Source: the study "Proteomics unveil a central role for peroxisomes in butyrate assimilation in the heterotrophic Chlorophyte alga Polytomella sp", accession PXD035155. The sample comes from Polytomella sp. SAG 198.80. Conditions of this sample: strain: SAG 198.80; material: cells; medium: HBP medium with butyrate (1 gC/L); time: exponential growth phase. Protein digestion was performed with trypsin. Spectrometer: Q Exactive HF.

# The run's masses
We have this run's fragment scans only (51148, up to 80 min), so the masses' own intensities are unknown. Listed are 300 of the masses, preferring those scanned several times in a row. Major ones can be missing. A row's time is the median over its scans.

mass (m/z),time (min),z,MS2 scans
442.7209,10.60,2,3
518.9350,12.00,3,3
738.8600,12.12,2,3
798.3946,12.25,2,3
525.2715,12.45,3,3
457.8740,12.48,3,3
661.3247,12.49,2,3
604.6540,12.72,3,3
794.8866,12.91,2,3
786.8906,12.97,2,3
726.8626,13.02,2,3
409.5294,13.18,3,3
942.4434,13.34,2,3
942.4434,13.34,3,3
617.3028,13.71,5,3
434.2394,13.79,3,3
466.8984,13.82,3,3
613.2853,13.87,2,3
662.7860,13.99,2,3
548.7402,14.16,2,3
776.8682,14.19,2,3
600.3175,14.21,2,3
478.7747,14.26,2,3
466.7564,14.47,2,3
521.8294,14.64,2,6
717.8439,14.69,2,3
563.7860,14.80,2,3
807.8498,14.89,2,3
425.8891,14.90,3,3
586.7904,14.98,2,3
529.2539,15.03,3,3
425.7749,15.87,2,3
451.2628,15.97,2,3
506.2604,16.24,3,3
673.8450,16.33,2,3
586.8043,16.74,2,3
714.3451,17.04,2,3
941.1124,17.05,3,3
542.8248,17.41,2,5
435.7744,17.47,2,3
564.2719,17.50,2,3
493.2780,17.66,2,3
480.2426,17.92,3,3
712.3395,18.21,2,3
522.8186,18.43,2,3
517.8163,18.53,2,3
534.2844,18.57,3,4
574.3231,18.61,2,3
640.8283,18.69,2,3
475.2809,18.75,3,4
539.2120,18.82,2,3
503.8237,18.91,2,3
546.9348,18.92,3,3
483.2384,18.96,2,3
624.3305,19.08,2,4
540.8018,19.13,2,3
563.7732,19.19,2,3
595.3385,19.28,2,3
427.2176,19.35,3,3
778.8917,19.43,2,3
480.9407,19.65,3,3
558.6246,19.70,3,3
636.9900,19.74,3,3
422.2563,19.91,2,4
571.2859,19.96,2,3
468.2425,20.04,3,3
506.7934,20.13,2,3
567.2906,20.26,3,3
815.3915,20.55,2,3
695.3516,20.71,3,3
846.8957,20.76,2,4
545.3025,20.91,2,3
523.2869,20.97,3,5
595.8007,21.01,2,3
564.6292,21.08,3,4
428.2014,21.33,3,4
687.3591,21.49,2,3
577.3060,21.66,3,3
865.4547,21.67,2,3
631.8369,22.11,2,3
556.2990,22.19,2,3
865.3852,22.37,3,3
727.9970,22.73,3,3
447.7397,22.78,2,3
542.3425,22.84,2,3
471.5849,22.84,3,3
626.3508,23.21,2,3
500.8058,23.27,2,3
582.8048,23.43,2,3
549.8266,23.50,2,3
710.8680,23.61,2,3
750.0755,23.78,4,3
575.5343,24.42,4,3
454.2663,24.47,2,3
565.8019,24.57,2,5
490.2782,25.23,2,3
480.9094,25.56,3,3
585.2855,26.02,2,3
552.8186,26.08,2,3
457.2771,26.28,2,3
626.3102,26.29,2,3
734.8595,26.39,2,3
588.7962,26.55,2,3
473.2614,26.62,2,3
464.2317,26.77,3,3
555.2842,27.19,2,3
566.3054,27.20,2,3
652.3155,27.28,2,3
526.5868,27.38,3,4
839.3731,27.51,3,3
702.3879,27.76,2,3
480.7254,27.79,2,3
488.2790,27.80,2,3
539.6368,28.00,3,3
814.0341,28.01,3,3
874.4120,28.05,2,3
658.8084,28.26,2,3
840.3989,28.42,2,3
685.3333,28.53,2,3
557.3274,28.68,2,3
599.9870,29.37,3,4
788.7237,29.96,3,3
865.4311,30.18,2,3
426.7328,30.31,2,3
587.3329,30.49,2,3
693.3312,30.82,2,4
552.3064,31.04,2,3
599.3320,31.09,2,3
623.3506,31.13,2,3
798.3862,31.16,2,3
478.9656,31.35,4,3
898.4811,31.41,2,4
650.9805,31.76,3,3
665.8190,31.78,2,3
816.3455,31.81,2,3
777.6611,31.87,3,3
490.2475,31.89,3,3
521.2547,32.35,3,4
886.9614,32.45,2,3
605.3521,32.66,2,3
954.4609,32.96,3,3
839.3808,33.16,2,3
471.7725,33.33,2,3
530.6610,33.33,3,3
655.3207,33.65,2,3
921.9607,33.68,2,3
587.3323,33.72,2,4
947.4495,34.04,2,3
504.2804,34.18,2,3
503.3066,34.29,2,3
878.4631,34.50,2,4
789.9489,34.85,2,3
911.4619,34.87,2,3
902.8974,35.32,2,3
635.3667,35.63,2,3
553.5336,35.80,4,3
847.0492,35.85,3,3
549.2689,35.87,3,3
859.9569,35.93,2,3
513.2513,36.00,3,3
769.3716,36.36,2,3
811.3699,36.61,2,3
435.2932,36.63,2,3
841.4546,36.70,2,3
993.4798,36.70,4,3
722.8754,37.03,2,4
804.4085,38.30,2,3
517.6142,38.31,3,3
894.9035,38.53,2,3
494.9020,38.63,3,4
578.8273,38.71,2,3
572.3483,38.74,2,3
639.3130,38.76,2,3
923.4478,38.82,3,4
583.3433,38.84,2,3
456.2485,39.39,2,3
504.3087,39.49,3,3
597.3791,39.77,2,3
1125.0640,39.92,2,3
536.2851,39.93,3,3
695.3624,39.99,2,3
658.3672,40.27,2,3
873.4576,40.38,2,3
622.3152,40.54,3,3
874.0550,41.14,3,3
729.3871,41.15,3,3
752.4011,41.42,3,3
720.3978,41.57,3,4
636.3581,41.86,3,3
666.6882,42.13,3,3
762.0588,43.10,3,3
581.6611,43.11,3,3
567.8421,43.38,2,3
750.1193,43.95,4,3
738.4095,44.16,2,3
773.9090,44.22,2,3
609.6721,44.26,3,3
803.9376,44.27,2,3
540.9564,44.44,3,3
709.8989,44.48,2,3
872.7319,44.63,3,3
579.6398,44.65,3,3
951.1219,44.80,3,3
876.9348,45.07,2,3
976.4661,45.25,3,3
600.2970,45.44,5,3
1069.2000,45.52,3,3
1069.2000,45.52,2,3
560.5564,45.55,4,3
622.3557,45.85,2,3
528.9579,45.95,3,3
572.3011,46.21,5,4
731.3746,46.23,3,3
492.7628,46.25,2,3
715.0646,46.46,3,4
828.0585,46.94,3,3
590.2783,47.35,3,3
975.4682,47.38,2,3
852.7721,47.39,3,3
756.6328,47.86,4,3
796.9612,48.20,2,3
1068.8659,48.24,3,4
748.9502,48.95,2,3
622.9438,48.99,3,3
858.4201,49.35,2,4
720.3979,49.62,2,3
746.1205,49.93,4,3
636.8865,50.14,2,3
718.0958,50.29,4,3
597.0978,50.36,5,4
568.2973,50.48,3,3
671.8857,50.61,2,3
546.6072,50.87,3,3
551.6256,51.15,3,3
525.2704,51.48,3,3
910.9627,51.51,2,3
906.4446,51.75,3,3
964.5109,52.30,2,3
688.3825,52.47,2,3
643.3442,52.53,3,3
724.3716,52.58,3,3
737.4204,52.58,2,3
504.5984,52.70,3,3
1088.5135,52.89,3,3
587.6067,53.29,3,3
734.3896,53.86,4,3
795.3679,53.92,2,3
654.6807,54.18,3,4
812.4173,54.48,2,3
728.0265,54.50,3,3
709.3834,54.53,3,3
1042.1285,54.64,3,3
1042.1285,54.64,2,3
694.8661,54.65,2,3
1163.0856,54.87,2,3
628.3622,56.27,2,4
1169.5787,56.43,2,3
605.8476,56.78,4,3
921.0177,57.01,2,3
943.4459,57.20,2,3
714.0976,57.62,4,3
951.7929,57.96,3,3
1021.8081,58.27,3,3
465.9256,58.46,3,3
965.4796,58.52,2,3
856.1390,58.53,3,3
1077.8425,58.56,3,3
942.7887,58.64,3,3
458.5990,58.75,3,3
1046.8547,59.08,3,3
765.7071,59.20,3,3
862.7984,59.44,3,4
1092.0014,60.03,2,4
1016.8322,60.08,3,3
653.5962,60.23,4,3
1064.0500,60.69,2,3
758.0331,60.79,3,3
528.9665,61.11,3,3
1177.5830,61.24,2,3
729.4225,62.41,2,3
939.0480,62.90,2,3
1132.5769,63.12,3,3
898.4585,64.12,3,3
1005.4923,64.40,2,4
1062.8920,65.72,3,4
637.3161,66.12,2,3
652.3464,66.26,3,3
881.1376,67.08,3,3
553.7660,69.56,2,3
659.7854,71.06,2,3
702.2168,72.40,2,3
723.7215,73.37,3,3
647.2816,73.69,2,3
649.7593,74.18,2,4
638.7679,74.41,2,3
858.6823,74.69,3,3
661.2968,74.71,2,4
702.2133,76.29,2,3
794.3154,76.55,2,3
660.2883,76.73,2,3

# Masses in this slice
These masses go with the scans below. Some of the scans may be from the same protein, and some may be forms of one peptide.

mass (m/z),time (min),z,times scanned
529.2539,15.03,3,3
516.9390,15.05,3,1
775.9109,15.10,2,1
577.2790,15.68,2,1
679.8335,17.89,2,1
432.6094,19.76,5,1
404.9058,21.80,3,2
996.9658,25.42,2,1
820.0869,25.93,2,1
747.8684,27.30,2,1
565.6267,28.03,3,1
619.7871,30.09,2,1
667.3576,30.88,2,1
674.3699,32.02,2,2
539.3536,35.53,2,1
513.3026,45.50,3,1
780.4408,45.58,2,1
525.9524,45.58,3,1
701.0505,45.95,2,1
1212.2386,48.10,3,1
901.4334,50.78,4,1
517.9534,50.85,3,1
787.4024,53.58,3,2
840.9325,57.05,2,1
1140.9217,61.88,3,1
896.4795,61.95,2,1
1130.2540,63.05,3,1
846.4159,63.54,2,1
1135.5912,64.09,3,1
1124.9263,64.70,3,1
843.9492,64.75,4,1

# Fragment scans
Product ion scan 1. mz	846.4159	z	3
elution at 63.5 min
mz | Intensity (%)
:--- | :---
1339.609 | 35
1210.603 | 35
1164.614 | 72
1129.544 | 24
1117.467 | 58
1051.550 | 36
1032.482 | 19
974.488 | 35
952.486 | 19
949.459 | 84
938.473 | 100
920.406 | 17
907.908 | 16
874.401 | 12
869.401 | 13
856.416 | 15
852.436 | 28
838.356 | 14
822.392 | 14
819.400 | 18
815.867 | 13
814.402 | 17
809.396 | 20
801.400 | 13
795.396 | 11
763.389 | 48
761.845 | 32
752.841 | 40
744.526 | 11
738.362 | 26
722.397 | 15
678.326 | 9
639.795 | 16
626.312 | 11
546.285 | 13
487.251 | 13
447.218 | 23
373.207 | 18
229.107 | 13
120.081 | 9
Peak identities: [(373.207, "y3 +PEK"), (487.251, "y4 +N"), (763.389, "y6 +YI"), (949.459, "y7 +W"), (1210.603, "y9 +NF"), (1339.609, "y10 +E"), (1032.482, "y17-H2O++"), (852.436, "b8-H2O"), (952.486, "b9-NH3"), (120.081, "immonium F")]
Best candidate: NNLLNDSVVEVENFWYINPEK as its M+1 isotope
Certainty: low, 60%
Close rivals: NN[Deamidated]LLNDSVVEVENFWYINPEK [very low, 5%]

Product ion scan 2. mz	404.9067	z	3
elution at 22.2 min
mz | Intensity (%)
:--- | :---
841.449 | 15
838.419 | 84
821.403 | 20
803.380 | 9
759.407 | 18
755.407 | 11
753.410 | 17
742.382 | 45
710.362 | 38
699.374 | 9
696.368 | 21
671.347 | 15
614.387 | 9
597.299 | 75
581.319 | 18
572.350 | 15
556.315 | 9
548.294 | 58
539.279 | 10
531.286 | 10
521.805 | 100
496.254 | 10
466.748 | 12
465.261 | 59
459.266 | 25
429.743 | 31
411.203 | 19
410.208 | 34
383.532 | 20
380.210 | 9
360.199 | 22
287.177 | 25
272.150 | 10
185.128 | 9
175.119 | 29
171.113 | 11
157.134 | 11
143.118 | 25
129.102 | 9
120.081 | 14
Peak identities: [(759.407, "y6"), (380.210, "y6++"), (465.261, "y8++ +GL"), (521.805, "y9++ +L"), (171.113, "b2 +LG"), (129.102, "y1-H2O"), (742.382, "y6-NH3"), (143.118, "a2"), (120.081, "immonium F")]
Best candidate: LGLGLKFYSSK
Certainty: fairly high, 90%

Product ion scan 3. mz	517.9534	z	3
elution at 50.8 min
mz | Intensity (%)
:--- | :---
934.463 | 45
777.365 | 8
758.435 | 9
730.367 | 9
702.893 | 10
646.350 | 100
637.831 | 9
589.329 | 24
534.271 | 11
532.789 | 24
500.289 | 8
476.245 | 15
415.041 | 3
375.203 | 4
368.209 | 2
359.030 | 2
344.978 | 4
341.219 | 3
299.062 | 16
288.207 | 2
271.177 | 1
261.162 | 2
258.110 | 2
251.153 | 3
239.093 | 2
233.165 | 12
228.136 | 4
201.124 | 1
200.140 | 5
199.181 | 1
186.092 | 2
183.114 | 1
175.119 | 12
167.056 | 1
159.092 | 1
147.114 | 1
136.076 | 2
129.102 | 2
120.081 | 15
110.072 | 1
Peak identities: [(175.119, "y1 +R"), (534.271, "y4 +PFD"), (476.245, "y8++"), (532.789, "y9++ +L"), (589.329, "y10++ +L"), (646.350, "y11++ +N"), (702.893, "y12++ +L"), (261.162, "b2 +FL"), (375.203, "b3 +N"), (730.367, "y6-NH3"), (934.463, "y8-NH3"), (637.831, "y11-NH3++"), (233.165, "a2"), (200.140, "internal LN-CO"), (228.136, "internal LN"), (341.219, "internal LNL"), (120.081, "immonium F")]
Best candidate: FLNLLGFGRPFDR
Certainty: high, 99%

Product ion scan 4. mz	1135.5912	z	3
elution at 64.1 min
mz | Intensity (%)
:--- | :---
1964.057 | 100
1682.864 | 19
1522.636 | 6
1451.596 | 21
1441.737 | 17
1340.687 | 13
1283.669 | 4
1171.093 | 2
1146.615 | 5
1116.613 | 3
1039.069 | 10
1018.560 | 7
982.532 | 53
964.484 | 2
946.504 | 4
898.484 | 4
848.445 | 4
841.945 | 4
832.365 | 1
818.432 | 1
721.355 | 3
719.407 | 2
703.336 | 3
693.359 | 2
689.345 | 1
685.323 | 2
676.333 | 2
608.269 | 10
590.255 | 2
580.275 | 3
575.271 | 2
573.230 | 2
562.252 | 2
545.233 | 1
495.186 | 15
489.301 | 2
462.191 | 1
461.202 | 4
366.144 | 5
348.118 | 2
Peak identities: [(489.301, "y5"), (719.407, "y7 +MV"), (848.445, "y8 +E"), (1018.560, "y10 +AV"), (1146.615, "y11 +Q"), (1283.669, "y12 +H"), (1340.687, "y13 +G"), (1441.737, "y14 +T"), (1682.864, "y17 +GAL"), (841.945, "y17++"), (898.484, "y18++ +L"), (1964.057, "y20 +PA"), (982.532, "y20++"), (1039.069, "y21++ +I"), (366.144, "b2 +FW[Dioxidation]"), (495.186, "b3 +E"), (608.269, "b4 +L"), (721.355, "b5 +L"), (590.255, "b4-H2O"), (703.336, "b5-H2O"), (580.275, "a4"), (693.359, "a5"), (348.118, "internal W[Dioxidation]E"), (461.202, "internal W[Dioxidation]EL")]
Best candidate: FW[Dioxidation]ELLQTNTYIPALGALTGHQAVEMVTAGLK
Certainty: fairly high, 90%

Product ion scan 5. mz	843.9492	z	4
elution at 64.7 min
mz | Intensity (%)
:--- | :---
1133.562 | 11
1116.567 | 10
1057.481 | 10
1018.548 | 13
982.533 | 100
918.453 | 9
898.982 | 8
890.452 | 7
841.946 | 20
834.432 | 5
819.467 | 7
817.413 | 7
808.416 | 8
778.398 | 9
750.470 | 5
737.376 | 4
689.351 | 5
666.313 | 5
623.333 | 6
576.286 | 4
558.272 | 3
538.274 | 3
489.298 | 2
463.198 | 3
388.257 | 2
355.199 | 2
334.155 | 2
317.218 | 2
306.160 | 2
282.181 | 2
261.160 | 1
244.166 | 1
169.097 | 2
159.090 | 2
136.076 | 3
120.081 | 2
Against scan 4, the neutral mass is about 31.98 Da lighter. The peaks in common include scan 4's y5, y17++ and y20++. Shifted by that mass: that scan's b2 to 334.155, b3 to 463.198, b4 to 576.286.
Peak identities: [(317.218, "y3 +GLK"), (388.257, "y4 +A"), (489.298, "y5 +T"), (841.946, "y17++"), (982.533, "y20++ +PAL"), (334.155, "b2 +FW"), (463.198, "b3 +E"), (576.286, "b4 +L"), (1133.562, "b9"), (558.272, "b4-H2O"), (306.160, "a2"), (169.097, "internal PA"), (282.181, "internal IPA"), (120.081, "immonium F"), (136.076, "immonium Y"), (159.090, "immonium W")]
Best candidate: FWELLQTNTYIPALGALTGHQAVEMVTAGLK
Certainty: fairly high, 90%

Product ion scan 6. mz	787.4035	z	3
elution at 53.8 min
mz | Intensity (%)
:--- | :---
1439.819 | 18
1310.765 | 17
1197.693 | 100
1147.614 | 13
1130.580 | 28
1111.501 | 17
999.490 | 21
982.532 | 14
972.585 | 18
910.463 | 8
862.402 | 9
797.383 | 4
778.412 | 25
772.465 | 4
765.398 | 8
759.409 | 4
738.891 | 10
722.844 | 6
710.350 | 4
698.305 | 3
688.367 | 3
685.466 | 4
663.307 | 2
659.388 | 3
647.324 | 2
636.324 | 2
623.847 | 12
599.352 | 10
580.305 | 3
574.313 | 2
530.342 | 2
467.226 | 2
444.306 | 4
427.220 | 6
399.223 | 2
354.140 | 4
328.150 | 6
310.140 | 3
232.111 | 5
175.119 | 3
Peak identities: no assignments
Best candidate: none found

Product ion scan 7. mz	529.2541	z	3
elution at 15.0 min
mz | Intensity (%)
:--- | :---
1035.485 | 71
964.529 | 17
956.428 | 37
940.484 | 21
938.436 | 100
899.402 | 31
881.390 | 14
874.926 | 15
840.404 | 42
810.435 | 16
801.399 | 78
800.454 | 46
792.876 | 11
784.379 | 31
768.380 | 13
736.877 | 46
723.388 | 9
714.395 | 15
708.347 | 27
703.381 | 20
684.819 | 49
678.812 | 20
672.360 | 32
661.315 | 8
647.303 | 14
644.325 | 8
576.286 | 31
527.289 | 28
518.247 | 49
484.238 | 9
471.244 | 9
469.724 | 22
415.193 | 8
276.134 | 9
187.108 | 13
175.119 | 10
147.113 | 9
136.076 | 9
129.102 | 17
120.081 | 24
Peak identities: [(147.113, "y1 +K"), (484.238, "y4 +YSS"), (647.303, "y5 +Y"), (938.436, "y8 +PGH"), (469.724, "y8++"), (1035.485, "y9 +P"), (518.247, "y9++"), (276.134, "b2 +FQ"), (129.102, "y1-H2O"), (784.379, "b7-H2O"), (120.081, "immonium F"), (136.076, "immonium Y")]
Best candidate: FQQFPPGHYYSSK
Certainty: high, 99%

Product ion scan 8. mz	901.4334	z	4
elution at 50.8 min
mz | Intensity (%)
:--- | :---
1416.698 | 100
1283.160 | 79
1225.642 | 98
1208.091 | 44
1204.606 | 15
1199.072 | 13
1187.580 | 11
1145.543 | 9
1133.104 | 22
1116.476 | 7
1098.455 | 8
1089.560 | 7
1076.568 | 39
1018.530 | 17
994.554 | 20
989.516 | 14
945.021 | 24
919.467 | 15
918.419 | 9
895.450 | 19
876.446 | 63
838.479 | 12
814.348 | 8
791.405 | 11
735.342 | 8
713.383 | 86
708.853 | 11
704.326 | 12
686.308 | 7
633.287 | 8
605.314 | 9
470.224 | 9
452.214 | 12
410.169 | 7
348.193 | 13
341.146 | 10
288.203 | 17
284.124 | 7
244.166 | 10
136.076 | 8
Peak identities: [(244.166, "y2 +PK"), (713.383, "y7"), (876.446, "y8 +Y"), (989.516, "y9 +L"), (1076.568, "y10 +S"), (1204.606, "y11 +Q"), (1416.698, "y13 +PD"), (708.853, "y13++"), (348.193, "b3 +AIY"), (791.405, "b7"), (919.467, "b8 +Q"), (1018.530, "b9 +V"), (1089.560, "b10 +A"), (1187.580, "y11-NH3"), (284.124, "internal PAD"), (341.146, "internal PDQ"), (470.224, "internal PADSV"), (704.326, "internal PDQSLY"), (136.076, "immonium Y")]
Best candidate: AIYLSGWQVAGDNNSAFQTYPDQSLYPADSVPK
Certainty: fairly high, 90%

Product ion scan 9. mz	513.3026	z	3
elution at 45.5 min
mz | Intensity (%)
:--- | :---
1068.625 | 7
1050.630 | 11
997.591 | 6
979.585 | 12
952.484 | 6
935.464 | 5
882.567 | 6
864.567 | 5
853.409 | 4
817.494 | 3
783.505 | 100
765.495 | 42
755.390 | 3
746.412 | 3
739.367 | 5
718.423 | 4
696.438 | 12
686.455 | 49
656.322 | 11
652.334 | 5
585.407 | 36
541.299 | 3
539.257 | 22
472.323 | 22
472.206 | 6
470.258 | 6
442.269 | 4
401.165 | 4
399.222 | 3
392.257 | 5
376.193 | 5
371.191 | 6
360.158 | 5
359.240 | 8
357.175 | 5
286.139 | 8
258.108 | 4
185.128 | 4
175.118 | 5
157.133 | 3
Peak identities: [(175.118, "y1 +R"), (359.240, "y3 +IA"), (472.323, "y4 +I"), (585.407, "y5 +L"), (686.455, "y6 +T"), (783.505, "y7 +P"), (392.257, "y7++"), (882.567, "y8 +V"), (997.591, "y9 +D"), (1068.625, "y10 +A"), (185.128, "b2 +LA"), (371.191, "b4 +AD"), (470.258, "b5 +V"), (541.299, "b6 +A"), (656.322, "b7 +D"), (755.390, "b8 +V"), (765.495, "y7-H2O"), (864.567, "y8-H2O"), (979.585, "y9-H2O"), (1050.630, "y10-H2O"), (157.133, "a2"), (258.108, "internal AAD"), (286.139, "internal ADV"), (357.175, "internal AADV"), (401.165, "internal DVAD")]
Best candidate: LAADVADVPTLIIAR
Certainty: high, 99%
Likely interfering peptide: LMDIIVNSLYSNR (3+), giving b3 360.158, y3 376.193, y4 539.257, y5 652.334, y6 739.367, y7 853.409, y8 952.484

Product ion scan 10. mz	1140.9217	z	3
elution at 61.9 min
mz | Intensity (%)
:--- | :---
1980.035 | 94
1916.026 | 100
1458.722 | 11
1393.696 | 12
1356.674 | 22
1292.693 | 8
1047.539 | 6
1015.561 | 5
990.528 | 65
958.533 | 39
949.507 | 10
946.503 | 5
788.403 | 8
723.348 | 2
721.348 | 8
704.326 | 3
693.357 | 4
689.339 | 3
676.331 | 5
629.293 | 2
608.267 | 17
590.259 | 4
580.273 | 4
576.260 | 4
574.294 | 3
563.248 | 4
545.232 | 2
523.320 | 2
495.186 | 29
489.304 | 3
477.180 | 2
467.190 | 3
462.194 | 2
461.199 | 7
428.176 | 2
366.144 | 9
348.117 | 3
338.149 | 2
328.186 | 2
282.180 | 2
Peak identities: [(489.304, "y5"), (1356.674, "y13"), (1980.035, "y20"), (990.528, "y20++"), (366.144, "b2 +FW[Dioxidation]"), (495.186, "b3 +E"), (608.267, "b4 +L"), (721.348, "b5 +L"), (946.503, "y9-NH3"), (1292.693, "y13-CH4SO"), (958.533, "y20-CH4SO++"), (477.180, "b3-H2O"), (590.259, "b4-H2O"), (338.149, "a2"), (467.190, "a3"), (580.273, "a4"), (693.357, "a5"), (282.180, "internal IPA"), (348.117, "internal W[Dioxidation]E"), (461.199, "internal W[Dioxidation]EL"), (523.320, "internal PALGAL")]
Best candidate: FW[Dioxidation]ELLQTNTYIPALGALTGHQAVEM[Oxidation]VTAGLK
Certainty: low, 40%

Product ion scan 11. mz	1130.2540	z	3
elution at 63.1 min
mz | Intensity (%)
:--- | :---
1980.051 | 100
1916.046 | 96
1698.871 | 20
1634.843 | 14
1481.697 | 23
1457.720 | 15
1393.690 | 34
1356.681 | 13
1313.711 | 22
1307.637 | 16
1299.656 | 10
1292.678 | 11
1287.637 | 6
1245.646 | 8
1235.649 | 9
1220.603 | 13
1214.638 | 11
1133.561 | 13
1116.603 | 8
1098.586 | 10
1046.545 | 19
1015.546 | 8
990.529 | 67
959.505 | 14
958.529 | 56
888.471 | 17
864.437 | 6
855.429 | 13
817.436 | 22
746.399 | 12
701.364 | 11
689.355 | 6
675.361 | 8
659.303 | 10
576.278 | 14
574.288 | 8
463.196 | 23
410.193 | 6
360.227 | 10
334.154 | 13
Against scan 5, this peptide measures about 15.97 Da heavier. The peaks in common include scan 5's b2, b3, b4 and b9. Shifted by that mass, divided by the ion's charge: scan 5's y20++ to 990.529.
Peak identities: [(864.437, "y8"), (1299.656, "y12"), (1356.681, "y13 +G"), (1457.720, "y14 +T"), (1698.871, "y17 +GAL"), (1980.051, "y20 +PAL"), (990.529, "y20++"), (334.154, "b2 +FW"), (463.196, "b3 +E"), (576.278, "b4 +L"), (689.355, "b5 +L"), (1133.561, "b9"), (1916.046, "y20-CH4SO"), (958.529, "y20-CH4SO++")]
Best candidate: FWELLQTNTYIPALGALTGHQAVEM[Oxidation]VTAGLK
Certainty: fairly high, 90%

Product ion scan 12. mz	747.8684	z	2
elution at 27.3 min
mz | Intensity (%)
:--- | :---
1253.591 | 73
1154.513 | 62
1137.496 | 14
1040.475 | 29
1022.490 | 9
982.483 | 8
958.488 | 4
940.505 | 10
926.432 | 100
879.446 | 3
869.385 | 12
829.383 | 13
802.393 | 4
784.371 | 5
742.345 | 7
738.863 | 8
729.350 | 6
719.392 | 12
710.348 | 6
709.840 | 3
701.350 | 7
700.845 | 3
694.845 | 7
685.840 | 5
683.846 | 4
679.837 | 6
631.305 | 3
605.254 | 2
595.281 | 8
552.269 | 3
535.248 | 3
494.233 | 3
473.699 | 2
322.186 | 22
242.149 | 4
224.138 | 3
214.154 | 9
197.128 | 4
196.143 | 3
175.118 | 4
Peak identities: [(175.118, "y1 +R"), (322.186, "y2 +F"), (494.233, "y4 +GD"), (595.281, "y5 +T"), (742.345, "y6 +F"), (829.383, "y7 +S"), (926.432, "y8 +P"), (1040.475, "y9 +N"), (1154.513, "y10 +N"), (1253.591, "y11 +V"), (242.149, "b2 +QI"), (1137.496, "y10-NH3"), (224.138, "b2-H2O"), (552.269, "b5-NH3"), (214.154, "a2"), (738.863, "precursor-H2O++"), (605.254, "internal PSFTGD")]
Best candidate: QIVNNPSFTGDFR
Certainty: high, 99%

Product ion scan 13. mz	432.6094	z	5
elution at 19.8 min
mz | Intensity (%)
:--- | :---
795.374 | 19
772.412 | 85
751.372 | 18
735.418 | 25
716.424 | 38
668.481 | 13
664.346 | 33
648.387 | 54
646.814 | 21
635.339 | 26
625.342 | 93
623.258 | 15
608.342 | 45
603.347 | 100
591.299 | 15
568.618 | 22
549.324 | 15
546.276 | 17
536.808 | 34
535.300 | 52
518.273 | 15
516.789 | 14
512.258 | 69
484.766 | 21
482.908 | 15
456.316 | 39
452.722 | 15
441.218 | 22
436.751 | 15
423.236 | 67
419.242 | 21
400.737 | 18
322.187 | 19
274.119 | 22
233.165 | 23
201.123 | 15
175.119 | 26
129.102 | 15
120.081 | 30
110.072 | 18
Peak identities: [(175.119, "y1 +R"), (441.218, "y3 +HE"), (512.258, "y4 +A"), (625.342, "y5 +L"), (772.412, "y6 +F"), (591.299, "y10++"), (482.908, "y12+++ +HQ"), (568.618, "y15+++ +SGL"), (646.814, "y11-NH3++"), (322.187, "internal LAH"), (110.072, "immonium H"), (120.081, "immonium F")]
Best candidate: GPDWSGLHQTGNHFLAHER
Certainty: fairly high, 90%

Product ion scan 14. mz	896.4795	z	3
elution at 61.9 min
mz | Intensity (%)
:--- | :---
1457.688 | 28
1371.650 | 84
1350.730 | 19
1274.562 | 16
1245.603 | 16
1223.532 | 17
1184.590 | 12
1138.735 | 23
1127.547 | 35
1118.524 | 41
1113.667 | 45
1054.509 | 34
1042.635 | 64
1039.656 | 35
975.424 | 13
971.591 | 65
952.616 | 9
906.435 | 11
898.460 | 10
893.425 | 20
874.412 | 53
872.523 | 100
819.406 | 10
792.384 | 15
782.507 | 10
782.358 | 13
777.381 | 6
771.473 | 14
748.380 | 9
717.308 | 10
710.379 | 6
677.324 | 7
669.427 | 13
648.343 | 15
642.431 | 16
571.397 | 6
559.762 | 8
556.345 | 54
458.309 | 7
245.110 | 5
Peak identities: [(556.345, "y5"), (669.427, "y6 +L"), (782.507, "y7 +L"), (952.616, "y9 +GL"), (1039.656, "y10 +S"), (975.424, "b9")]
Best candidate: LTISSENDDAC[Carbamidomethyl]NLLVSGLLLPQIAK as its M+3 isotope
Certainty: fairly high, 85%

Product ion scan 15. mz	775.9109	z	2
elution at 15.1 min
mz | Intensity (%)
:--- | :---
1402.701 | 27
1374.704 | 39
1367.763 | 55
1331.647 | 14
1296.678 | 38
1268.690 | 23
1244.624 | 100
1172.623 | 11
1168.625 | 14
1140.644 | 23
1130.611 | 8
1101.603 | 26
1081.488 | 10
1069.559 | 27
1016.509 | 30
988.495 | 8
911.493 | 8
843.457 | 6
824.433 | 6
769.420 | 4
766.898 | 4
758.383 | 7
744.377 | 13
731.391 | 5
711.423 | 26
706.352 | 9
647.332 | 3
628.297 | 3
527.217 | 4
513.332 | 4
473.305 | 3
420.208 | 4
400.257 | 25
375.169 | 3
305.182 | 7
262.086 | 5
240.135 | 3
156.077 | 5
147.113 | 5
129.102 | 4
Peak identities: [(147.113, "y1 +K"), (305.182, "y3 +SA"), (420.208, "y4 +D"), (647.332, "y6 +NI"), (843.457, "y8 +PV"), (706.352, "b6"), (1016.509, "b9 +PVN"), (1244.624, "b11 +ID"), (1331.647, "b12 +S"), (1402.701, "b13 +A"), (129.102, "y1-H2O"), (240.135, "b3-H2O"), (1374.704, "a13")]
Best candidate: GSLYERPVNIDSAK as its M+2 isotope
Certainty: high, 98%

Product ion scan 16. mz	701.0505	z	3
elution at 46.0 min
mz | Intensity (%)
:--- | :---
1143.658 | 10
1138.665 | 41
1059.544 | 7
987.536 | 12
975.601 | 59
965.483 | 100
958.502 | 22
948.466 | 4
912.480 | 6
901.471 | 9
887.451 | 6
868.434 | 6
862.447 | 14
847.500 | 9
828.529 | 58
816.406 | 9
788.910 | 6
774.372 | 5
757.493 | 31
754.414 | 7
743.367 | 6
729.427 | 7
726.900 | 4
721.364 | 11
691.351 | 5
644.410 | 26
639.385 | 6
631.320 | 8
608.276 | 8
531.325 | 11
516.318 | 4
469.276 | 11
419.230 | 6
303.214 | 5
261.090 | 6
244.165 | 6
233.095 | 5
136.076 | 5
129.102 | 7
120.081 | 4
Peak identities: [(244.165, "y2 +PK"), (469.276, "y4 +PQ"), (639.385, "y6 +GL"), (754.414, "y7 +D"), (901.471, "y8 +F"), (958.502, "y9 +G"), (1059.544, "y10 +T"), (1143.658, "b10"), (129.102, "y1-H2O"), (691.351, "y13-NH3++"), (120.081, "immonium F"), (136.076, "immonium Y")]
Best candidate: LVYTILPNQTGFDGLPQPK
Certainty: fairly high, 90%

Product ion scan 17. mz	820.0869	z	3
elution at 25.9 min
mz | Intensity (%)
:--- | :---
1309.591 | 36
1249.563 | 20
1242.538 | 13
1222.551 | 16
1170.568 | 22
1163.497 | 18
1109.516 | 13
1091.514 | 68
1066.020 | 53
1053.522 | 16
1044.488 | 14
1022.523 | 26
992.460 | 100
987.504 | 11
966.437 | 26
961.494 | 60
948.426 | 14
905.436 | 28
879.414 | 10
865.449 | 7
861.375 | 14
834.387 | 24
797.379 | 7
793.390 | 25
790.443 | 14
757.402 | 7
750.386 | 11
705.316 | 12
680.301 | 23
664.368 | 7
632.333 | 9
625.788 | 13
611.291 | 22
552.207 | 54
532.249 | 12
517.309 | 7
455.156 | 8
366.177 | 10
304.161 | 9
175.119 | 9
Peak identities: [(750.386, "y8"), (961.494, "y10 +PN"), (1022.523, "y20++"), (1066.020, "y21++ +S")]
Best candidate: DVISAEDQSSRLPVPNSATGSLSK
Certainty: low, 60%

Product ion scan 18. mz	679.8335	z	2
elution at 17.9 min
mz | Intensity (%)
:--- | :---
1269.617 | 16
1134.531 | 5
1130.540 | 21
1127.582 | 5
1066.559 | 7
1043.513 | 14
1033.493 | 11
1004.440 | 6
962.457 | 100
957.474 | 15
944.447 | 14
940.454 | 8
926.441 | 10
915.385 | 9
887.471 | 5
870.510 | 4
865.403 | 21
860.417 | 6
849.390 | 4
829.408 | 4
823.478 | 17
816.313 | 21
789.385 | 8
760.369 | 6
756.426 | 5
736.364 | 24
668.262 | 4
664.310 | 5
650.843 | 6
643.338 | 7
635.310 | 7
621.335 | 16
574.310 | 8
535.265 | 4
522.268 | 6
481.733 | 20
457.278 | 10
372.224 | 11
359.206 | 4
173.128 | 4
Peak identities: [(359.206, "y3 +PSR"), (522.268, "y4 +Y"), (621.335, "y5 +V"), (736.364, "y6 +D"), (865.403, "y7 +E"), (962.457, "y8 +P"), (481.733, "y8++"), (1033.493, "y9 +A"), (1130.540, "y10 +P"), (944.447, "y8-H2O")]
Best candidate: IDPAPEDVYPSR
Certainty: high, 99%

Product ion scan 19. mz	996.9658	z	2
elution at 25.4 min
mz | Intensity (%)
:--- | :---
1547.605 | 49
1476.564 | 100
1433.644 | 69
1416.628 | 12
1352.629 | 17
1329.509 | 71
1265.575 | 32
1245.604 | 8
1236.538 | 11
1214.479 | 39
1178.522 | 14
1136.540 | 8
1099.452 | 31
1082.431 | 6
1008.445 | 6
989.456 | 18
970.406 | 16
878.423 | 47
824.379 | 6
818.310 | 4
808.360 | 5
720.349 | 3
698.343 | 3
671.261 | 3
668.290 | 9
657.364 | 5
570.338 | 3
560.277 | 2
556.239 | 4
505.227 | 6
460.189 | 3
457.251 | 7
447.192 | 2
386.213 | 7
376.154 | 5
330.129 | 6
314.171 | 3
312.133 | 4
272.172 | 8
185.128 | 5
Peak identities: [(505.227, "y4"), (668.290, "y5 +Y"), (878.423, "y7 +PL"), (1178.522, "y10 +GDQ"), (1265.575, "y11 +S"), (1433.644, "y13 +PA"), (185.128, "b2 +LA"), (560.277, "b5 +IM[Oxidation]D"), (989.456, "y8-NH3"), (1416.628, "y13-NH3"), (376.154, "internal IM[Oxidation]D"), (447.192, "internal AIM[Oxidation]D"), (556.239, "internal PASGDQ")]
Best candidate: LAIM[Oxidation]DPASGDQPLYNEDK
Certainty: fairly high, 90%

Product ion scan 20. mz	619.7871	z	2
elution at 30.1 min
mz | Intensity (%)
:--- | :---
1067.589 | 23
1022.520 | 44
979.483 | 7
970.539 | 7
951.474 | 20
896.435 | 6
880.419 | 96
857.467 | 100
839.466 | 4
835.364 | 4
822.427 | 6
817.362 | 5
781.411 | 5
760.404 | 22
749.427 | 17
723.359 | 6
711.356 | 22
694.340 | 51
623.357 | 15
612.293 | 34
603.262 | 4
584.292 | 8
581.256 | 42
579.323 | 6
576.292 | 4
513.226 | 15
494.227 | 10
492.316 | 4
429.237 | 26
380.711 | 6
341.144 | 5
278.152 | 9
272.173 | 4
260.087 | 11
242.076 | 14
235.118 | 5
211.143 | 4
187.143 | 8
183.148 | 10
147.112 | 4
Peak identities: [(147.112, "y1 +K"), (278.152, "y2 +M"), (494.227, "y4 +SE"), (581.256, "y5 +S"), (694.340, "y6 +L"), (880.419, "y7 +W"), (979.483, "y8 +V"), (260.087, "b3 +DGS"), (242.076, "b3-H2O"), (341.144, "b4-H2O")]
Best candidate: DGSVWLSSEMK
Certainty: high, 99%

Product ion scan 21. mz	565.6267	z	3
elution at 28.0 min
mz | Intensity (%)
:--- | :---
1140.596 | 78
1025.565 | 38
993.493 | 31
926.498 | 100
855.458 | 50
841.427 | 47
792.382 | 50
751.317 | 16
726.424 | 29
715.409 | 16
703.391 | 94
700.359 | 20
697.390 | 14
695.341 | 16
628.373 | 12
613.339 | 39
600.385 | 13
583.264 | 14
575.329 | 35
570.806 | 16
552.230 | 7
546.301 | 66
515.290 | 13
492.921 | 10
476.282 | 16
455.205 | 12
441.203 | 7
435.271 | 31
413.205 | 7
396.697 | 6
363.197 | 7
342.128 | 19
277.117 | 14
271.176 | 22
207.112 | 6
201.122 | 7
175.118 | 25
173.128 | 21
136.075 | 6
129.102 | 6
Peak identities: [(175.118, "y1 +R"), (363.197, "y3 +TS"), (476.282, "y4 +L"), (613.339, "y5 +H"), (726.424, "y6 +L"), (855.458, "y7 +E"), (926.498, "y8 +A"), (1025.565, "y9 +V"), (1140.596, "y10 +D"), (570.806, "y10++"), (201.122, "b2 +SL"), (173.128, "a2"), (342.128, "internal PED")]
Best candidate: SLQPEDVAELHLTSR
Certainty: high, 99%
Likely interfering peptide: RVTGTLSYDPALFQK (3+), giving b5 515.290, b6 628.373, b7 715.409, b9 993.493

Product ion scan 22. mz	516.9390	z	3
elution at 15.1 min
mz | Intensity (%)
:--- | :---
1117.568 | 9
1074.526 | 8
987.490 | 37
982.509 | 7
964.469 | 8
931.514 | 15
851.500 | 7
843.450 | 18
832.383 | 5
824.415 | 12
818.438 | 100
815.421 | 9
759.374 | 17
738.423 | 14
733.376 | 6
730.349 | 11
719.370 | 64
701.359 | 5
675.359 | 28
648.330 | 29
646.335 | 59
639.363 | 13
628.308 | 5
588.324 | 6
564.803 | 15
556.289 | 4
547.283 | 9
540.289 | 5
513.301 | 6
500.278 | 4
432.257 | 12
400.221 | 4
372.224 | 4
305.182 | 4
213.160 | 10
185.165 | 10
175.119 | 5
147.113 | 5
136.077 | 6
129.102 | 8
Peak identities: [(147.113, "y1 +K"), (305.182, "y3 +SA"), (843.450, "y8"), (500.278, "y9++ +R"), (564.803, "y10++ +E"), (646.335, "y11++ +Y"), (129.102, "y1-H2O"), (556.289, "b10-H2O++"), (136.077, "immonium Y")]
Best candidate: GSLYERPVNIDSAK
Certainty: fairly high, 90%

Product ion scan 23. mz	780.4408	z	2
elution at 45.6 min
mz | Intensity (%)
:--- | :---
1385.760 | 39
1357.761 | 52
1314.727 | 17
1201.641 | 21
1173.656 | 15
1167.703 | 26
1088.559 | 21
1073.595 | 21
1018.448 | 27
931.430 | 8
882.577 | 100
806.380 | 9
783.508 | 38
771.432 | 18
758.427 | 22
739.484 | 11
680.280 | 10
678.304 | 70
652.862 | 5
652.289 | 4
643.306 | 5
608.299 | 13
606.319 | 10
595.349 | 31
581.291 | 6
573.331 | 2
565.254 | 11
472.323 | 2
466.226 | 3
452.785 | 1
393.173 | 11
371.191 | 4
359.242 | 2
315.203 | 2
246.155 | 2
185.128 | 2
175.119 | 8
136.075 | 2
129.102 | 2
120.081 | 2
Compared with scan 9, this peptide measures about 21.98 Da heavier. Recurring here: that scan's b2, y1, y3, y4, y7 and y8. Shifted by that mass: that scan's b4 to 393.173, b7 to 678.304.
Peak identities: [(175.119, "y1 +R"), (246.155, "y2 +A"), (359.242, "y3 +I"), (472.323, "y4 +I"), (783.508, "y7 +PTL"), (882.577, "y8 +V"), (1167.703, "y11 +VAD"), (652.862, "y12++ +D[Cation:Na]"), (185.128, "b2 +LA"), (393.173, "b4 +AD[Cation:Na]"), (678.304, "b7 +VAD"), (1088.559, "b11"), (1201.641, "b12 +I"), (1314.727, "b13 +I"), (1385.760, "b14 +A"), (1357.761, "a14"), (771.432, "precursor-H2O++")]
Best candidate: LAADVADVPTLIIAR and a sodium ion in place of a proton (+21.982 Da), position not fixed by the fragments
Certainty: fairly high, 90%

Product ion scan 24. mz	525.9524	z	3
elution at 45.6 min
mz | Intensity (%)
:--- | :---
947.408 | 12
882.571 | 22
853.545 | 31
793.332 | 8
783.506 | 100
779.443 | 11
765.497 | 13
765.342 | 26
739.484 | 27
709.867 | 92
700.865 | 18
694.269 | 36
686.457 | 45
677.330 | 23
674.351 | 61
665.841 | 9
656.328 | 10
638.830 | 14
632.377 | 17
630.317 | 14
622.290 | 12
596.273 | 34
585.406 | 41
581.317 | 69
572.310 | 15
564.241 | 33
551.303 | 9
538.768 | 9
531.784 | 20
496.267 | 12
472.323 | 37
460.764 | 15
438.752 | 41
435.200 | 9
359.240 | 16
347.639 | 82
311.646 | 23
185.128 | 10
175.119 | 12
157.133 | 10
Against scan 9, this peptide measures about 37.95 Da heavier. The peaks in common include that scan's b2, y1, y3, y4, y5, y6, y7 and y8. Moved by the same mass: scan 9's b7 to 694.269, b8 to 793.332.
Peak identities: [(175.119, "y1 +R"), (359.240, "y3 +IA"), (472.323, "y4 +I"), (585.406, "y5 +L"), (686.457, "y6 +T"), (783.506, "y7 +P"), (882.571, "y8 +V"), (185.128, "b2 +LA"), (694.269, "b7"), (793.332, "b8 +V"), (765.497, "y7-H2O"), (157.133, "a2"), (765.342, "a8")]
Best candidate: LAADVADVPTLIIAR and a calcium ion in place of two protons (+37.947 Da), position not fixed by the fragments
Certainty: fairly high, 90%

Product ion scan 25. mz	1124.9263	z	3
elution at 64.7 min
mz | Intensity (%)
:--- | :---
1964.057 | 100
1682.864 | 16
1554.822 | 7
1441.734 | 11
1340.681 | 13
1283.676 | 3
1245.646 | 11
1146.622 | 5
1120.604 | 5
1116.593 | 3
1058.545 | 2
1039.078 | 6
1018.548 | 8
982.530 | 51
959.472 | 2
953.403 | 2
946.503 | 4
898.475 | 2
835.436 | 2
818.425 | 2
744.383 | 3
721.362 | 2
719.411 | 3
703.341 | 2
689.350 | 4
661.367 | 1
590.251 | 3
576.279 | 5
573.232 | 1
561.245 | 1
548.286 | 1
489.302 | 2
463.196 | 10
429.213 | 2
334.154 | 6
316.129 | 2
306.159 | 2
The same neutral mass as scan 5, at another charge and at about the same time. Shared peaks include that scan's b2, b3, b4, y5 and y20++.
Peak identities: [(489.302, "y5"), (719.411, "y7 +MV"), (1018.548, "y10 +AVE"), (1146.622, "y11 +Q"), (1283.676, "y12 +H"), (1340.681, "y13 +G"), (1441.734, "y14 +T"), (1554.822, "y15 +L"), (1682.864, "y17 +GA"), (898.475, "y18++ +L"), (1964.057, "y20 +PA"), (982.530, "y20++"), (1039.078, "y21++ +I"), (1120.604, "y22++ +Y"), (334.154, "b2 +FW"), (463.196, "b3 +E"), (576.279, "b4 +L"), (306.159, "a2"), (548.286, "a4"), (316.129, "internal WE"), (429.213, "internal WEL")]
Best candidate: FWELLQTNTYIPALGALTGHQAVEMVTAGLK
Certainty: high, 99%

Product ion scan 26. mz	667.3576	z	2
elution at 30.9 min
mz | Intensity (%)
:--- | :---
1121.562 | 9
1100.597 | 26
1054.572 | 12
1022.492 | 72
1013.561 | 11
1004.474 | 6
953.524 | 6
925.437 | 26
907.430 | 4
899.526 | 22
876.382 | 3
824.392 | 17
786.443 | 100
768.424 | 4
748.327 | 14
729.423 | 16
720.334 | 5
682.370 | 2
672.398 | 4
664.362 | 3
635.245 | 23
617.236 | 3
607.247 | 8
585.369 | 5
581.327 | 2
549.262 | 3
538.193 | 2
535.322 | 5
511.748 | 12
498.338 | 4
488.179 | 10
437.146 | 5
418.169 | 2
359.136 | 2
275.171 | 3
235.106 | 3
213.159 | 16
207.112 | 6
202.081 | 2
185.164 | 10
Peak identities: [(275.171, "y2 +QK"), (535.322, "y4 +FI"), (664.362, "y5 +E"), (824.392, "y6 +C[Carbamidomethyl]"), (925.437, "y7 +T"), (1022.492, "y8 +P"), (511.748, "y8++"), (1121.562, "y9 +V"), (213.159, "b2 +VL"), (907.430, "y7-H2O"), (1004.474, "y8-H2O"), (185.164, "a2"), (359.136, "internal PTC[Carbamidomethyl]"), (437.146, "internal C[Carbamidomethyl]EF"), (488.179, "internal PTC[Carbamidomethyl]E"), (538.193, "internal TC[Carbamidomethyl]EF"), (635.245, "internal PTC[Carbamidomethyl]EF"), (748.327, "internal PTC[Carbamidomethyl]EFI")]
Best candidate: VLVPTC[Carbamidomethyl]EFIQK
Certainty: fairly high, 90%

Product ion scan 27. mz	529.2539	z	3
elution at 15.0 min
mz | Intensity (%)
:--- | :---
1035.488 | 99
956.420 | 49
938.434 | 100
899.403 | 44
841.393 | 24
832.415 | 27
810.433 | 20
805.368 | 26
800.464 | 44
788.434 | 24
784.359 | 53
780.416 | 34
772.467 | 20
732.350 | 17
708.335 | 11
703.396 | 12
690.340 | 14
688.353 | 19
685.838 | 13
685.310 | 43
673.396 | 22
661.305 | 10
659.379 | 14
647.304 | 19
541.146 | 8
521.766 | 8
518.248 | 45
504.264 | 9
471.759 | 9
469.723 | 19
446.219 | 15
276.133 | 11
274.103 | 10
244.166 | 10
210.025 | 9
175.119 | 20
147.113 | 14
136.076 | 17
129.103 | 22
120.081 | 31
The same precursor as scan 7 and at about the same time. Shared peaks include scan 7's b2, y1, y5, y8, y8++, y9 and y9++.
Peak identities: [(147.113, "y1 +K"), (647.304, "y5"), (784.359, "y6 +H"), (841.393, "y7 +G"), (938.434, "y8 +P"), (469.723, "y8++"), (1035.488, "y9 +P"), (518.248, "y9++"), (276.133, "b2 +FQ"), (129.103, "y1-H2O"), (120.081, "immonium F"), (136.076, "immonium Y")]
Best candidate: FQQFPPGHYYSSK
Certainty: high, 99%

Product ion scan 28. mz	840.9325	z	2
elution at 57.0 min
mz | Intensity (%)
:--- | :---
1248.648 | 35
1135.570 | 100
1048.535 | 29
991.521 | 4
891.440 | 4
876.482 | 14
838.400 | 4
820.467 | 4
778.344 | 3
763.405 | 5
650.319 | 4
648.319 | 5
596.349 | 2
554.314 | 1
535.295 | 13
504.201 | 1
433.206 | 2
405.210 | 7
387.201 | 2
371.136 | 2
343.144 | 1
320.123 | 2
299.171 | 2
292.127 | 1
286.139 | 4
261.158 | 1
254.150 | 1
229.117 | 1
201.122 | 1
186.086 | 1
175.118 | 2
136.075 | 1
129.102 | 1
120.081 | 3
Peak identities: [(175.118, "y1 +R"), (535.295, "y5"), (650.319, "y6 +D"), (763.405, "y7 +L"), (876.482, "y8 +I"), (991.521, "y9 +D"), (1048.535, "y10 +G"), (1135.570, "y11 +S"), (1248.648, "y12 +I"), (229.117, "b2 +LD"), (286.139, "b3 +G"), (433.206, "b4 +F"), (201.122, "a2"), (405.210, "a4"), (261.158, "internal FI"), (320.123, "internal DGF"), (120.081, "immonium F")]
Best candidate: LDGFISGDILDFGGVR
Certainty: high, 99%

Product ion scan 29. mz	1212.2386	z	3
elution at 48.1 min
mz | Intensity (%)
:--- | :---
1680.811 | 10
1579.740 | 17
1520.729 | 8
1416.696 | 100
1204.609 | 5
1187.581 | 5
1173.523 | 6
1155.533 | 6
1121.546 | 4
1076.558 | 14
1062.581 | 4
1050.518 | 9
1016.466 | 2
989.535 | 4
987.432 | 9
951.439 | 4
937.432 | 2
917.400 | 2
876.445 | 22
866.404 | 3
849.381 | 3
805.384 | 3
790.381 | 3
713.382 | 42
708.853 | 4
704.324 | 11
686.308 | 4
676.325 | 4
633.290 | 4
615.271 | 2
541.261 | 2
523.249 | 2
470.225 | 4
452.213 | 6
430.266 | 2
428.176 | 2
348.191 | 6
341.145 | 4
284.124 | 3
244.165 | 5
Peak identities: [(244.165, "y2 +PK"), (430.266, "y4 +SV"), (713.382, "y7 +PAD"), (876.445, "y8 +Y"), (989.535, "y9 +L"), (1076.558, "y10 +S"), (1204.609, "y11 +Q"), (1416.696, "y13 +PD"), (708.853, "y13++"), (1579.740, "y14 +Y"), (790.381, "y14++"), (1680.811, "y15 +T"), (348.191, "b3 +AIY"), (1050.518, "b9"), (1121.546, "b10 +A"), (1187.581, "y11-NH3"), (805.384, "b7-H2O"), (284.124, "internal PAD"), (341.145, "internal PDQ"), (428.176, "internal PDQS"), (470.225, "internal PADSV"), (541.261, "internal PDQSL"), (704.324, "internal PDQSLY")]
Best candidate: AIYLSGW[Dioxidation]QVAGDNNSAFQTYPDQSLYPADSVPK
Certainty: very low, 35%

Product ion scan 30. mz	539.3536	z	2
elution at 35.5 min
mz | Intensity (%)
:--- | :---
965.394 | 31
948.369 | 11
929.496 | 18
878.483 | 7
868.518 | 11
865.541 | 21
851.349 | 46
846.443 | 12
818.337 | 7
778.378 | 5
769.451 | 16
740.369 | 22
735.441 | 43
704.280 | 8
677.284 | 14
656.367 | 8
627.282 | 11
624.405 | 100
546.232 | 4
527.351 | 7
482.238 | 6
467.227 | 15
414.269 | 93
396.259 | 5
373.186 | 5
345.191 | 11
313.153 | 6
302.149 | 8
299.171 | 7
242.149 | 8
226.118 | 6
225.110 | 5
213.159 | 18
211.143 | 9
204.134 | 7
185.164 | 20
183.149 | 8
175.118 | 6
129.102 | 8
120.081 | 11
Peak identities: [(204.134, "y2 +GK"), (414.269, "y4 +PL"), (527.351, "y5 +L"), (624.405, "y6 +P"), (865.541, "y8 +LQ"), (213.159, "b2 +VL"), (129.102, "y1-H2O"), (396.259, "y4-H2O"), (735.441, "y7-NH3"), (185.164, "a2"), (183.149, "internal PL-CO"), (211.143, "internal PL"), (226.118, "internal QP"), (242.149, "internal LQ")]
Best candidate: VLLQPLPLGK
Certainty: high, 99%

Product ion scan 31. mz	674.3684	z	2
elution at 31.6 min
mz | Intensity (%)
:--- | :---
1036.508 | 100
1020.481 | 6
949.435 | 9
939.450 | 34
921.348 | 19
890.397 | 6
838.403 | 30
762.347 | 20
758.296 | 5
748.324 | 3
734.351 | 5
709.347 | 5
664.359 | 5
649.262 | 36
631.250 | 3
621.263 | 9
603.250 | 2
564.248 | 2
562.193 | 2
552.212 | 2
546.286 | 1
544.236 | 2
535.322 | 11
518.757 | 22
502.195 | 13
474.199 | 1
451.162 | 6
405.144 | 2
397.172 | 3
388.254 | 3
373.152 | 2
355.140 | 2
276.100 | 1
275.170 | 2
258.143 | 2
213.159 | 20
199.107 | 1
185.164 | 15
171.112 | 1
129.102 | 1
Against scan 26, the neutral mass is about 14.02 Da heavier. The peaks in common include scan 26's b2, y2, y4 and y5. Moved by the same mass, divided by the ion's charge: that scan's y6 to 838.403, y7 to 939.450, y8 to 1036.508, y8++ to 518.757.
Peak identities: [(275.170, "y2 +QK"), (388.254, "y3 +I"), (535.322, "y4 +F"), (664.359, "y5 +E"), (838.403, "y6 +C[Propionamide]"), (939.450, "y7 +T"), (1036.508, "y8 +P"), (518.757, "y8++"), (213.159, "b2 +VL"), (129.102, "y1-H2O"), (258.143, "y2-NH3"), (185.164, "a2"), (171.112, "internal PT-CO"), (199.107, "internal PT"), (276.100, "internal TC[Propionamide]"), (355.140, "internal PTC[Propionamide]-H2O"), (373.152, "internal PTC[Propionamide]"), (405.144, "internal TC[Propionamide]E"), (451.162, "internal C[Propionamide]EF"), (502.195, "internal PTC[Propionamide]E"), (552.212, "internal TC[Propionamide]EF"), (564.248, "internal C[Propionamide]EFI"), (649.262, "internal PTC[Propionamide]EF"), (762.347, "internal PTC[Propionamide]EFI")]
Best candidate: VLVPTC[Propionamide]EFIQK
Certainty: fairly high, 90%

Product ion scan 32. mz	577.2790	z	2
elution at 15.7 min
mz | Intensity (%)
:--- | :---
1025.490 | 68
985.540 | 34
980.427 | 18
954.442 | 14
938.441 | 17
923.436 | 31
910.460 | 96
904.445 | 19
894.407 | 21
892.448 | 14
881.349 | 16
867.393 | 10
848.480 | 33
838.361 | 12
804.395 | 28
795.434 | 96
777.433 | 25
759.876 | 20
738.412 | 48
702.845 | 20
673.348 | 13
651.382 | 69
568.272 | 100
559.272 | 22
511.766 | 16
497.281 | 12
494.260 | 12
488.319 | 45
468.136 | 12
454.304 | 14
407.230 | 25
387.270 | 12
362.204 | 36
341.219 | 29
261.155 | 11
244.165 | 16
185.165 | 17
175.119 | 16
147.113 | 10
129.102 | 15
Peak identities: [(175.119, "y1 +R"), (387.270, "y3 +LV"), (488.319, "y4 +T"), (651.382, "y5 +Y"), (738.412, "y6 +S"), (795.434, "y7 +G"), (910.460, "y8 +D"), (1025.490, "y9 +D"), (892.448, "y8-H2O"), (568.272, "precursor-H2O++")]
Best candidate: QDDGSYTLVR
Certainty: high, 99%

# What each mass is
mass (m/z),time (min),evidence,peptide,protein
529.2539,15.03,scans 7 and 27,FQQFPPGHYYSSK,Glutamine amidotransferase type-2 domain-containing protein (A0A7S0UXR1)
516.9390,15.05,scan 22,GSLYERPVNIDSAK,Arginine deiminase (A0A7S0UQV8)
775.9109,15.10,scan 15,GSLYERPVNIDSAK as its M+2 isotope,Arginine deiminase (A0A7S0UQV8)
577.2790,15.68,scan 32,QDDGSYTLVR,Arginine deiminase (A0A7S0UQV8)
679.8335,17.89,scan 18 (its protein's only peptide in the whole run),IDPAPEDVYPSR,Clp R domain-containing protein (A0A7S0V0Q9) (rests on one peptide)
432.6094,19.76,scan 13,GPDWSGLHQTGNHFLAHER,Glutamine amidotransferase type-2 domain-containing protein (A0A7S0UXR1)
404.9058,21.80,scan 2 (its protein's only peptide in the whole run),LGLGLKFYSSK,Uncharacterized protein (A0A7S0YCZ5) (rests on one peptide)
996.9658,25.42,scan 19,LAIM[Oxidation]DPASGDQPLYNEDK,Glutamine amidotransferase type-2 domain-containing protein (A0A7S0UXR1)
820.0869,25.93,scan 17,DVISAEDQSSRLPVPNSATGSLSK (uncertain),"Uncharacterized protein (A0A7S0YD06), if the peptide is right"
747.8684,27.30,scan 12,QIVNNPSFTGDFR,Arginine deiminase (A0A7S0UQV8)
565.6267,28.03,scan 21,SLQPEDVAELHLTSR,Large ribosomal subunit protein uL5 C-terminal domain-containing protein (A0A7S0UNN3)
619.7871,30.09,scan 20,DGSVWLSSEMK,Glutamine amidotransferase type-2 domain-containing protein (A0A7S0UXR1)
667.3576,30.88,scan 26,VLVPTC[Carbamidomethyl]EFIQK,isocitrate lyase (A0A7S0UV70)
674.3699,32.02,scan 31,VLVPTC[Propionamide]EFIQK,isocitrate lyase (A0A7S0UV70)
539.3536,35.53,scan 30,VLLQPLPLGK,Uncharacterized protein (A0A7S0YD06)
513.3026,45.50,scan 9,LAADVADVPTLIIAR,isocitrate lyase (A0A7S0UV70)
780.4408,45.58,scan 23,"LAADVADVPTLIIAR and a sodium ion in place of a proton (+21.982 Da), position not fixed by the fragments",isocitrate lyase (A0A7S0UV70)
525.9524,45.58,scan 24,LAADVADVPTLIIAR + a calcium ion in place of two protons (+37.947 Da) (site open),isocitrate lyase (A0A7S0UV70)
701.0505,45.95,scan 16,LVYTILPNQTGFDGLPQPK,Large ribosomal subunit protein uL5 C-terminal domain-containing protein (A0A7S0UNN3)
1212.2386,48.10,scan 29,AIYLSGW[Dioxidation]QVAGDNNSAFQTYPDQSLYPADSVPK (only a guess),"isocitrate lyase (A0A7S0UV70), if the peptide is right"
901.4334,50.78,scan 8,AIYLSGWQVAGDNNSAFQTYPDQSLYPADSVPK,isocitrate lyase (A0A7S0UV70)
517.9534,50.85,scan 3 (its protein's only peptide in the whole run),FLNLLGFGRPFDR,Holocytochrome c-type synthase (A0A7S0YD04) (rests on one peptide)
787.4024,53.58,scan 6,not assigned,-
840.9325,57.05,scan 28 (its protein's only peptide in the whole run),LDGFISGDILDFGGVR,Peptidase A1 domain-containing protein (A0A7S0V4E9) (rests on one peptide)
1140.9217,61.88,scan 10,FW[Dioxidation]ELLQTNTYIPALGALTGHQAVEM[Oxidation]VTAGLK (only a guess),"isocitrate lyase (A0A7S0UV70), if the peptide is right"
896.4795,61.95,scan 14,LTISSENDDAC[Carbamidomethyl]NLLVSGLLLPQIAK as its M+3 isotope,Large ribosomal subunit protein uL5 C-terminal domain-containing protein (A0A7S0UNN3)
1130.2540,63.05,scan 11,FWELLQTNTYIPALGALTGHQAVEM[Oxidation]VTAGLK,isocitrate lyase (A0A7S0UV70)
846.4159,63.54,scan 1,NNLLNDSVVEVENFWYINPEK as its M+1 isotope (uncertain),"Uncharacterized protein (A0A7S0YD06), if the peptide is right"
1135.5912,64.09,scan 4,FW[Dioxidation]ELLQTNTYIPALGALTGHQAVEMVTAGLK,isocitrate lyase (A0A7S0UV70)
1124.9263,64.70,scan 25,FWELLQTNTYIPALGALTGHQAVEMVTAGLK,isocitrate lyase (A0A7S0UV70)
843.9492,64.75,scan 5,FWELLQTNTYIPALGALTGHQAVEMVTAGLK,isocitrate lyase (A0A7S0UV70)

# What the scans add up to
- Scans 4, 5, 8, 9, 11, 23, 24, 25, 26 and 31: 4 peptides of isocitrate lyase (PPAR00522_LOCUS6380, A0A7S0UV70, Polytomella parva). These scans cover residues 3-66, 144-154 and 160-174 of its 174 residues. Scans 10 and 29 may belong here too.
- Scans 7, 13, 19, 20 and 27: 4 peptides of Glutamine amidotransferase type-2 domain-containing protein (PPAR00522_LOCUS8128, A0A7S0UXR1, Polytomella parva). These scans cover residues 32-68, 156-166 and 175-187 of its 203 residues.
- Scans 12, 15, 22 and 32: 3 peptides of Arginine deiminase (PPAR00522_LOCUS5458, A0A7S0UQV8, Polytomella parva). These scans cover residues 75-88, 348-357 and 406-418 of its 453 residues.
- Scans 14, 16 and 21: 3 peptides of Large ribosomal subunit protein uL5 C-terminal domain-containing protein (PPAR00522_LOCUS4088, A0A7S0UNN3, Polytomella parva). These scans cover residues 52-66, 166-184 and 228-252 of its 252 residues.